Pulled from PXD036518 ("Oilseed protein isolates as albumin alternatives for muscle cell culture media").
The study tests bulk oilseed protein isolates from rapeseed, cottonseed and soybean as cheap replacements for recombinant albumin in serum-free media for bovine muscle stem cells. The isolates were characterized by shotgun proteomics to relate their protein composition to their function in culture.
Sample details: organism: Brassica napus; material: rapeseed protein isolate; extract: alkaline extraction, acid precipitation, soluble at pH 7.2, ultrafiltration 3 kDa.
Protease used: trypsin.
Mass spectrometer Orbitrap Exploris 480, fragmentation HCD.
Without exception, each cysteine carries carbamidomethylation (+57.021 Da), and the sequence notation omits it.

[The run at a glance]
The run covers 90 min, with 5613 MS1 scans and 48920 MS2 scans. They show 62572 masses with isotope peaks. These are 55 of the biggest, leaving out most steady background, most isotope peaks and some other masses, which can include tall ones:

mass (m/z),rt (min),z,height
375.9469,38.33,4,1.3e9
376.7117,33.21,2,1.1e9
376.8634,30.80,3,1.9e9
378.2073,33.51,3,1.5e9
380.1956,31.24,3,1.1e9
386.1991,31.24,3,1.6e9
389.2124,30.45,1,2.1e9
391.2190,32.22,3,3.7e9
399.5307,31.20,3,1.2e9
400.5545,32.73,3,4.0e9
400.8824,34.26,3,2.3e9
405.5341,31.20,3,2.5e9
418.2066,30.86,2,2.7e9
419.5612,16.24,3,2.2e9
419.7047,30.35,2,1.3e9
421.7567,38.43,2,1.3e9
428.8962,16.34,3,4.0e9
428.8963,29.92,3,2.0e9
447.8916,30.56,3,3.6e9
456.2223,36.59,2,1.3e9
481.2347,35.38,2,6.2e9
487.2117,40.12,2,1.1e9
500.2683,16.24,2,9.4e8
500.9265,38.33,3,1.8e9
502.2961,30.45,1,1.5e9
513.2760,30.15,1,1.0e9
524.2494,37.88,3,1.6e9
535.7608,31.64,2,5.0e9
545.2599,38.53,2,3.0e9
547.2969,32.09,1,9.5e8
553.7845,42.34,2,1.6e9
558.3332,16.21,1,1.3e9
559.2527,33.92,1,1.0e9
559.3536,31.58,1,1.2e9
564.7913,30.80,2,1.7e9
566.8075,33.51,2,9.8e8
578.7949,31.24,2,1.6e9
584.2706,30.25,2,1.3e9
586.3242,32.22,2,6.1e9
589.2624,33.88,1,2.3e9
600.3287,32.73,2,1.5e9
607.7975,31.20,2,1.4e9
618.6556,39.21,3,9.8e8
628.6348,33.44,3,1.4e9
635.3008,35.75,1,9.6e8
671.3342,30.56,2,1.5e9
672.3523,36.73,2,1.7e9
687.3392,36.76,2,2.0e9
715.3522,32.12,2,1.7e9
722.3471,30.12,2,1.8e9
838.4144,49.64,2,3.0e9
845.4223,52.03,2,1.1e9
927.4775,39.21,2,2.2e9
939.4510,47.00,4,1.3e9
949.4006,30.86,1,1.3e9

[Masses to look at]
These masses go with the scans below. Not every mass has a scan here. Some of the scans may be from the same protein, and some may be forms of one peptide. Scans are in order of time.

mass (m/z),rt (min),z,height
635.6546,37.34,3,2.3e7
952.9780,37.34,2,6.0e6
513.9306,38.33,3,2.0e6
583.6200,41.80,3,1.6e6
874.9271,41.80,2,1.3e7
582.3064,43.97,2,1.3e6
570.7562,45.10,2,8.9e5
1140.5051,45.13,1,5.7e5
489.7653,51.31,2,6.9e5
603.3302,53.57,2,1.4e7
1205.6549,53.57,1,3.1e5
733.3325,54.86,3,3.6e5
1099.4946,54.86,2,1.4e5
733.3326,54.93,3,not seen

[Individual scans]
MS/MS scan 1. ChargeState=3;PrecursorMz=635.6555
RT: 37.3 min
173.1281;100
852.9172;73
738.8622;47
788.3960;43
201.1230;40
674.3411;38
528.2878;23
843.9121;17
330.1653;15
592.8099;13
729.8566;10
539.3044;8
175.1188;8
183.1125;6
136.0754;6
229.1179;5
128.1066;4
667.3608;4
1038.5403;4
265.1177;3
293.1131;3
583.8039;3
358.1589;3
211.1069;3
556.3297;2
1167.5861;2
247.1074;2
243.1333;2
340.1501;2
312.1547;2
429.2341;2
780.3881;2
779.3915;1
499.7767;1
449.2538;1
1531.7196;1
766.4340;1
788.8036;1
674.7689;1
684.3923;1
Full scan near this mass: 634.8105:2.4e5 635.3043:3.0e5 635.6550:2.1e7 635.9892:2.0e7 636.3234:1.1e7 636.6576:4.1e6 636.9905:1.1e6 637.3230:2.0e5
Ranked matches:
1. SIEVEYEGTNVQPQRR (near certain)
Interpreted peaks: 175.12 y1, 556.33 y4, 684.39 y5, 449.25 y7++, 499.78 y8++, 528.29 y9++, 592.81 y10++, 674.34 y11++, 738.86 y12++, 788.40 y13++, 852.92 y14++, 201.12 b2, 330.17 b3, 429.23 b4, 539.30 y4-NH3, 667.36 y5-NH3, 766.43 y6-NH3, 1038.54 y9-NH3, 1167.59 y10-NH3, 583.80 y10-H2O++, 729.86 y12-H2O++, 779.39 y13-H2O++, 843.91 y14-H2O++, 183.11 b2-H2O, 312.15 b3-H2O, 173.13 a2, 211.11 internal-EV-H2O, 229.12 internal-EV, 243.13 internal-IE, 265.12 internal-EY-CO, 293.11 internal-EY, 340.15 internal-EVE-H2O, 358.16 internal-EVE, 136.08 imm. Y

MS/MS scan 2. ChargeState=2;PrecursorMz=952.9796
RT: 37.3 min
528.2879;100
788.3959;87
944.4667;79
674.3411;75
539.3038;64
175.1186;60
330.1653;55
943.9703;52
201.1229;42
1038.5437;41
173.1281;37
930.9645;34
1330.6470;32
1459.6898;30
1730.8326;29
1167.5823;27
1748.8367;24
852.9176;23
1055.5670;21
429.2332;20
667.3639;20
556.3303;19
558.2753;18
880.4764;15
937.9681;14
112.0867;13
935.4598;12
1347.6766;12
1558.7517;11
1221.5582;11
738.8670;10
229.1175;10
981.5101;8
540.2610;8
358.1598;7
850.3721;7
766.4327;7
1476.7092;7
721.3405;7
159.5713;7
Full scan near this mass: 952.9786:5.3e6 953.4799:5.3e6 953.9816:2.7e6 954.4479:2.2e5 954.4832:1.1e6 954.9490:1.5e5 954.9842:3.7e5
Same neutral mass as scan 1, at another charge and at about the same time. Recurring here: scan 1's b4, y1, y4, y9++, y11++, y12++, y13++ and y14++.
Ranked matches:
1. SIEVEYEGTNVQPQRR (near certain)
Interpreted peaks: 175.12 y1, 556.33 y4, 1055.57 y9, 528.29 y9++, 1347.68 y11, 674.34 y11++, 1476.71 y12, 738.87 y12++, 788.40 y13++, 852.92 y14++, 201.12 b2, 330.17 b3, 429.23 b4, 558.28 b5, 721.34 b6, 1221.56 b11, 1730.83 b15, 539.30 y4-NH3, 667.36 y5-NH3, 766.43 y6-NH3, 880.48 y7-NH3, 1038.54 y9-NH3, 1167.58 y10-NH3, 1330.65 y11-NH3, 1459.69 y12-NH3, 1558.75 y13-NH3, 540.26 b5-H2O, 173.13 a2, 943.97 p-H2O++, 944.47 p-NH3++, 229.12 internal-EV, 358.16 internal-EVE, 112.09 imm. R-NH3

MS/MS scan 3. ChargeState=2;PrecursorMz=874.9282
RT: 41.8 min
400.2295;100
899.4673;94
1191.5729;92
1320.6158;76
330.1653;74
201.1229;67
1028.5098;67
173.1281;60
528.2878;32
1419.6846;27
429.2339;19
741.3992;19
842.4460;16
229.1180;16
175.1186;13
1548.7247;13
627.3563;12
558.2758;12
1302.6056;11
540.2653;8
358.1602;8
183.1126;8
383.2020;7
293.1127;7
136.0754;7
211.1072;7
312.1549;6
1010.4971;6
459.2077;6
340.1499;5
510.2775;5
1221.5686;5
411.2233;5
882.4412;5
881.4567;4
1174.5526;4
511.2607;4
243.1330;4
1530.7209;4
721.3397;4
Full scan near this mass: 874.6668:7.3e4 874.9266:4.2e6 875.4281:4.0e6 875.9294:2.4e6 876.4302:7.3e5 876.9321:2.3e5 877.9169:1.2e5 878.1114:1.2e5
Against scan 2, this peptide measures about 156.10 Da lighter. Recurring here: that scan's b2, b3, b4, b5, b6, b11 and y1. Moved by the same mass: that scan's y4 to 400.23 (y3 here), y9 to 899.47 (y8 here), y11 to 1191.57 (y10 here), y12 to 1320.62 (y11 here).
Ranked matches:
1. SIEVEYEGTNVQPQR (near certain)
Interpreted peaks: 175.12 y1, 400.23 y3, 528.29 y4, 627.36 y5, 741.40 y6, 842.45 y7, 899.47 y8, 1028.51 y9, 1191.57 y10, 1320.62 y11, 1419.68 y12, 1548.72 y13, 201.12 b2, 330.17 b3, 429.23 b4, 558.28 b5, 721.34 b6, 1221.57 b11, 383.20 y3-NH3, 510.28 y4-H2O, 511.26 y4-NH3, 881.46 y8-H2O, 882.44 y8-NH3, 1010.50 y9-H2O, 1174.55 y10-NH3, 1302.61 y11-H2O, 1530.72 y13-H2O, 183.11 b2-H2O, 312.15 b3-H2O, 411.22 b4-H2O, 540.27 b5-H2O, 173.13 a2, 211.11 internal-EV-H2O, 229.12 internal-EV, 243.13 internal-IE, 293.11 internal-EY, 340.15 internal-EVE-H2O, 358.16 internal-EVE, 136.08 imm. Y

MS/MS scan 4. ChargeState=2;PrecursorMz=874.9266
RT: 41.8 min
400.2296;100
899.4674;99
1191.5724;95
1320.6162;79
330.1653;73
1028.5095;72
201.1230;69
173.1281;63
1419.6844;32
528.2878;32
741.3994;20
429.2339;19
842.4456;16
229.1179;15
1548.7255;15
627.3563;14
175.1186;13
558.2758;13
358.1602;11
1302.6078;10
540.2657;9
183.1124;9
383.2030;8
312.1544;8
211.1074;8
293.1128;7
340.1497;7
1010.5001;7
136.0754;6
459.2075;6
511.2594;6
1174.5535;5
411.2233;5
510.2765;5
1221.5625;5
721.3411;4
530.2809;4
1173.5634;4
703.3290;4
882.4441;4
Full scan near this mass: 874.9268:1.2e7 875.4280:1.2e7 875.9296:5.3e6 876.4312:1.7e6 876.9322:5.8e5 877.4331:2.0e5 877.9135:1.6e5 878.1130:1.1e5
The same precursor as scan 3 and at about the same time. The peaks in common include scan 3's y6, y7, y8, y9, y10, y11, y12 and y13.
Ranked matches:
1. SIEVEYEGTNVQPQR (near certain)
Interpreted peaks: 175.12 y1, 400.23 y3, 528.29 y4, 627.36 y5, 741.40 y6, 842.45 y7, 899.47 y8, 1028.51 y9, 1191.57 y10, 1320.62 y11, 1419.68 y12, 1548.73 y13, 201.12 b2, 330.17 b3, 429.23 b4, 558.28 b5, 721.34 b6, 1221.56 b11, 383.20 y3-NH3, 510.28 y4-H2O, 511.26 y4-NH3, 882.44 y8-NH3, 1010.50 y9-H2O, 1173.56 y10-H2O, 1174.55 y10-NH3, 1302.61 y11-H2O, 183.11 b2-H2O, 312.15 b3-H2O, 411.22 b4-H2O, 540.27 b5-H2O, 703.33 b6-H2O, 173.13 a2, 530.28 a5, 211.11 internal-EV-H2O, 229.12 internal-EV, 293.11 internal-EY, 340.15 internal-EVE-H2O, 358.16 internal-EVE, 136.08 imm. Y

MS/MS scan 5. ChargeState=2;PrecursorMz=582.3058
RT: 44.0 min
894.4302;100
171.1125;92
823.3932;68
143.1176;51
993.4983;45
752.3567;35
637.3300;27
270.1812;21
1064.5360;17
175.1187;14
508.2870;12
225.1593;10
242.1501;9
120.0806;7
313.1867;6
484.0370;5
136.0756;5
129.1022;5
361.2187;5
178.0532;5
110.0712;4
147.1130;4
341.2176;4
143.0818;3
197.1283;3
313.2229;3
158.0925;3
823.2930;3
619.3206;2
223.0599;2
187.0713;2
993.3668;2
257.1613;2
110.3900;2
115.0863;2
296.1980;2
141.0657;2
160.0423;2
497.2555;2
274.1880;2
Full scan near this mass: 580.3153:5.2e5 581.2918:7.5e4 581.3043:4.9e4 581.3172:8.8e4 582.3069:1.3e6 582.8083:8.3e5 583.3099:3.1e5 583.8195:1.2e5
Ranked matches:
1. VAVAADEFSVR (near certain)
Interpreted peaks: 175.12 y1, 274.19 y2, 361.22 y3, 508.29 y4, 637.33 y5, 752.36 y6, 823.39 y7, 894.43 y8, 993.50 y9, 497.26 y9++, 1064.54 y10, 171.11 b2, 270.18 b3, 341.22 b4, 158.09 y1-NH3, 257.16 y2-NH3, 619.32 y5-H2O, 143.12 a2, 313.22 a4, 115.09 internal-AA-CO, 143.08 internal-AA, 187.07 internal-AD, 242.15 internal-AVA, 313.19 internal-AVAA, 120.08 imm. F

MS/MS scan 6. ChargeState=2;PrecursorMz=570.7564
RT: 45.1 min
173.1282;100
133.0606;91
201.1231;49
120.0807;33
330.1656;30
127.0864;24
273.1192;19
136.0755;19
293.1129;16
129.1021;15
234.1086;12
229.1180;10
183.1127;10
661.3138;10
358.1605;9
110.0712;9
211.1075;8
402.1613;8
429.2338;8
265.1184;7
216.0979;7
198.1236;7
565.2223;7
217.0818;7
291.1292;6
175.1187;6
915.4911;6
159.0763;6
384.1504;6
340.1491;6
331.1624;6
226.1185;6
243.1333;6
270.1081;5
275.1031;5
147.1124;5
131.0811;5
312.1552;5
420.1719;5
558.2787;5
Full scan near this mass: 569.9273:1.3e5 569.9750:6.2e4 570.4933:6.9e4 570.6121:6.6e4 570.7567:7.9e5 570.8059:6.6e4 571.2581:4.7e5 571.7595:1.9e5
Compared with scan 4, the neutral mass is about 608.34 Da lighter. Recurring here: scan 4's b2, b3, b4 and b5. Moved by the same mass: scan 4's y6 to 133.06 (y1 here), y7 to 234.11 (y2 here), y8 to 291.13 (y3 here), y9 to 420.17 (y4 here).
Ranked matches:
1. SIEVEYEGTN (near certain)
Interpreted peaks: 133.06 y1, 234.11 y2, 291.13 y3, 420.17 y4, 201.12 b2, 330.17 b3, 429.23 b4, 558.28 b5, 216.10 y2-H2O, 217.08 y2-NH3, 273.12 y3-H2O, 402.16 y4-H2O, 565.22 y5-H2O, 183.11 b2-H2O, 312.16 b3-H2O, 173.13 a2, 131.08 internal-GT-CO, 159.08 internal-GT, 211.11 internal-EV-H2O, 229.12 internal-EV, 243.13 internal-IE, 265.12 internal-EY-CO, 275.10 internal-EY-H2O, 293.11 internal-EY, 340.15 internal-EVE-H2O, 358.16 internal-EVE, 136.08 imm. Y

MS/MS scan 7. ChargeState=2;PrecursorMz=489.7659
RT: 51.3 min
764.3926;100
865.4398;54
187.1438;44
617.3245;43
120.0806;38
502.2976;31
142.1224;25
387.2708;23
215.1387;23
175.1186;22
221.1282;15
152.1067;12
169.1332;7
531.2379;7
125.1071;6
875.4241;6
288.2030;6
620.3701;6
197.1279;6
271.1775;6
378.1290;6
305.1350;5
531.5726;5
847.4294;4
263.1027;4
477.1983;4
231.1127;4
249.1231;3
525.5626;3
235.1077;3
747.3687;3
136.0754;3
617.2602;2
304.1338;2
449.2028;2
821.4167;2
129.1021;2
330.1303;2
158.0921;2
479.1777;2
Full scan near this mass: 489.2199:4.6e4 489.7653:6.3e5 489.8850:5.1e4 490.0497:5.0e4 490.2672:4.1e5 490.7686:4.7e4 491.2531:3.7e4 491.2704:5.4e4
Ranked matches:
1. LTFDDVIR (near certain)
Interpreted peaks: 175.12 y1, 288.20 y2, 387.27 y3, 502.30 y4, 617.32 y5, 764.39 y6, 865.44 y7, 215.14 b2, 158.09 y1-NH3, 271.18 y2-NH3, 747.37 y6-NH3, 847.43 y7-H2O, 197.13 b2-H2O, 187.14 a2, 221.13 internal-TF-CO, 231.11 internal-TF-H2O, 235.11 internal-FD-CO, 249.12 internal-TF, 263.10 internal-FD, 330.13 internal-DDV, 378.13 internal-FDD, 477.20 internal-FDDV, 479.18 internal-TFDD, 120.08 imm. F

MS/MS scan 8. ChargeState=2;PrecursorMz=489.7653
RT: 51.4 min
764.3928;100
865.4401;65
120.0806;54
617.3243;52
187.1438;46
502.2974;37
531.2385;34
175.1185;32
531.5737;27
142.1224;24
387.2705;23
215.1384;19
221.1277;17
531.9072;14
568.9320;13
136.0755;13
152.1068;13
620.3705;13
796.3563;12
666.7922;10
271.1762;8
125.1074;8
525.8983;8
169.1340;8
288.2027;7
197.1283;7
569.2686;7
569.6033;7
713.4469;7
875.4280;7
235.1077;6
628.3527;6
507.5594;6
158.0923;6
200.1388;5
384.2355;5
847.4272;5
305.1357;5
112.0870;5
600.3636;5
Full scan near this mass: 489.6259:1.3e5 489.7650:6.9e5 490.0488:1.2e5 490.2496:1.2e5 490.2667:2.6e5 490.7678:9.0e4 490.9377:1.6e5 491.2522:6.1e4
Same precursor as scan 7 and at about the same time. Recurring here: that scan's b2, y1, y2, y3, y4, y5, y6 and y7.
Ranked matches:
1. LTFDDVIR (near certain)
Interpreted peaks: 175.12 y1, 288.20 y2, 387.27 y3, 502.30 y4, 617.32 y5, 764.39 y6, 865.44 y7, 215.14 b2, 158.09 y1-NH3, 271.18 y2-NH3, 847.43 y7-H2O, 197.13 b2-H2O, 187.14 a2, 112.09 imm. R-NH3, 120.08 imm. F

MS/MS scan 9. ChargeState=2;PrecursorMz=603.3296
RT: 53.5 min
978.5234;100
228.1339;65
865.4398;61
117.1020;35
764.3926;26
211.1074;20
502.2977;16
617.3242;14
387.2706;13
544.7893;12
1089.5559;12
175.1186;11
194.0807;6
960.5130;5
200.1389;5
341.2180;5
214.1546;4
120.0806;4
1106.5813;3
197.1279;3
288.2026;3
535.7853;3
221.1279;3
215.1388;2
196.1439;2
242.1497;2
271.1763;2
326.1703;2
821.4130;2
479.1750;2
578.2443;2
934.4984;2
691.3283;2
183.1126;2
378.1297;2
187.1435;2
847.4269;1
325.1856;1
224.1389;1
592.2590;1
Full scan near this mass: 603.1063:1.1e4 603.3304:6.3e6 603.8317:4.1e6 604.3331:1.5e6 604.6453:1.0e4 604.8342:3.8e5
Compared with scan 7, the neutral mass is about 227.13 Da heavier. Recurring here: scan 7's y1, y2, y3, y4, y5, y6 and y7.
Ranked matches:
1. VQLTFDDVIR (near certain)
Interpreted peaks: 175.12 y1, 288.20 y2, 387.27 y3, 502.30 y4, 617.32 y5, 764.39 y6, 865.44 y7, 978.52 y8, 1106.58 y9, 228.13 b2, 341.22 b3, 271.18 y2-NH3, 847.43 y7-H2O, 960.51 y8-H2O, 1089.56 y9-NH3, 544.79 y9-H2O++, 211.11 b2-NH3, 200.14 a2, 187.14 internal-LT-CO, 197.13 internal-LT-H2O, 214.15 internal-QL-CO, 215.14 internal-LT, 242.15 internal-QL, 378.13 internal-FDD, 479.18 internal-TFDD, 120.08 imm. F

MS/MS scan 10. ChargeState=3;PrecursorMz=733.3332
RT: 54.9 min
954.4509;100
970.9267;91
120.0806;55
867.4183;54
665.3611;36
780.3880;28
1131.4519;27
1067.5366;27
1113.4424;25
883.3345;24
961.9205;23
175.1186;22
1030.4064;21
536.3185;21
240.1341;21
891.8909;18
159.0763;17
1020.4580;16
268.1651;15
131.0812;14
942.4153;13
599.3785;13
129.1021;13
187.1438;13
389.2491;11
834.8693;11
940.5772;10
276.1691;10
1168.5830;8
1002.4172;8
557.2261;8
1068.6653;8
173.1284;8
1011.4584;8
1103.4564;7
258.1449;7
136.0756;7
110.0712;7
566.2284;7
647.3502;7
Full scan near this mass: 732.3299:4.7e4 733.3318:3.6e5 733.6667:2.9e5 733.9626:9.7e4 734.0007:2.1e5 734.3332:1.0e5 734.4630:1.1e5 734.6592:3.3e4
Ranked matches:
1. GTVGTNSDEFTLSSDEFITR with a sodium ion in place of a proton (+21.982 Da); the site is not settled (very likely)
Interpreted peaks: 175.12 y1, 276.17 y2, 389.25 y3, 536.32 y4, 665.36 y5, 780.39 y6, 867.42 y7, 954.45 y8, 1067.54 y9, 1168.58 y10, 834.87 y14++, 891.89 y15++, 942.42 y16++, 970.93 y17++, 1020.46 y18++, 159.08 b2, 258.14 b3, 883.33 b9, 1030.41 b10, 1131.45 b11, 647.35 y5-H2O, 961.92 y17-H2O++, 1011.46 y18-H2O++, 240.13 b3-H2O, 1113.44 b11-H2O, 131.08 a2, 1002.42 a10, 1103.46 a11, 120.08 imm. F

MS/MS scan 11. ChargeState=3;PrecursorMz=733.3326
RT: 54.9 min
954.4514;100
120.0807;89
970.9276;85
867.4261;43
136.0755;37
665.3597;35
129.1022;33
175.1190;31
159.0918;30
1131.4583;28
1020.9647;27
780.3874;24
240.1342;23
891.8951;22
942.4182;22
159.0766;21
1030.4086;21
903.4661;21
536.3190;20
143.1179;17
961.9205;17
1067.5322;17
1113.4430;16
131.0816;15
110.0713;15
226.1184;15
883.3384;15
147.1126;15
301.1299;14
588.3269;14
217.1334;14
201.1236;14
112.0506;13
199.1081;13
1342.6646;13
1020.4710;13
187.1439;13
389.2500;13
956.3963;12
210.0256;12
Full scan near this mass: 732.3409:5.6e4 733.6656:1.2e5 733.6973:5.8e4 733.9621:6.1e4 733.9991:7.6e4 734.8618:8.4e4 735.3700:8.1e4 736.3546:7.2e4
Same precursor as scan 10 and at about the same time. The peaks in common include scan 10's y6, y7, y8, y9, y15++, y16++, y17++ and y18++.
Ranked matches:
1. GTVGTNSDEFTLSSDEFITR plus a sodium ion in place of a proton (+21.982 Da), site not determined (very likely)
Interpreted peaks: 175.12 y1, 389.25 y3, 536.32 y4, 665.36 y5, 780.39 y6, 867.43 y7, 954.45 y8, 1067.53 y9, 891.90 y15++, 942.42 y16++, 970.93 y17++, 1020.47 y18++, 159.08 b2, 883.34 b9, 1030.41 b10, 1131.46 b11, 961.92 y17-H2O++, 240.13 b3-H2O, 1113.44 b11-H2O, 131.08 a2, 201.12 internal-TV, 120.08 imm. F, 1020.96 y18++ 13C

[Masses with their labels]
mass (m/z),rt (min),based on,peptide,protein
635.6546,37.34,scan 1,SIEVEYEGTNVQPQRR,Jacalin-type lectin domain-containing protein (A0ABQ7YZ06)
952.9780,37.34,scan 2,SIEVEYEGTNVQPQRR,Jacalin-type lectin domain-containing protein (A0ABQ7YZ06)
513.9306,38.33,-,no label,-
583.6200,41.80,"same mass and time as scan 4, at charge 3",SIEVEYEGTNVQPQR,Jacalin-type lectin domain-containing protein (A0ABQ7YZ06)
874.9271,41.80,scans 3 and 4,SIEVEYEGTNVQPQR,Jacalin-type lectin domain-containing protein (A0ABQ7YZ06)
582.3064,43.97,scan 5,VAVAADEFSVR,a variant or close relative of Jacalin-type lectin domain-containing protein (A0ABQ7YZ06)
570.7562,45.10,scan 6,SIEVEYEGTN,Jacalin-type lectin domain-containing protein (A0ABQ7YZ06)
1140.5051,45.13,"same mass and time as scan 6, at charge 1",SIEVEYEGTN,Jacalin-type lectin domain-containing protein (A0ABQ7YZ06)
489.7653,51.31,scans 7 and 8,LTFDDVIR,Jacalin-type lectin domain-containing protein (A0ABQ7YZ06)
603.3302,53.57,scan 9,VQLTFDDVIR,Jacalin-type lectin domain-containing protein (A0ABQ7YZ06)
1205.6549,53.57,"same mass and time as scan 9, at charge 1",VQLTFDDVIR,Jacalin-type lectin domain-containing protein (A0ABQ7YZ06)
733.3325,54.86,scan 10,GTVGTNSDEFTLSSDEFITR + a sodium ion in place of a proton (+21.982 Da) (site open),Jacalin-type lectin domain-containing protein (A0ABQ7YZ06)
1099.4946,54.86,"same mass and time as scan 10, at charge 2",GTVGTNSDEFTLSSDEFITR with a sodium ion in place of a proton (+21.982 Da); the site is not settled,Jacalin-type lectin domain-containing protein (A0ABQ7YZ06)
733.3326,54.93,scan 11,GTVGTNSDEFTLSSDEFITR with a sodium ion in place of a proton (+21.982 Da); the site is not settled,Jacalin-type lectin domain-containing protein (A0ABQ7YZ06)

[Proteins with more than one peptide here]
- Scans 1, 2, 3, 4, 5, 6, 7, 8, 9, 10 and 11: 7 peptides of Jacalin-type lectin domain-containing protein (HID58_070512, A0ABQ7YZ06) or of its close relatives.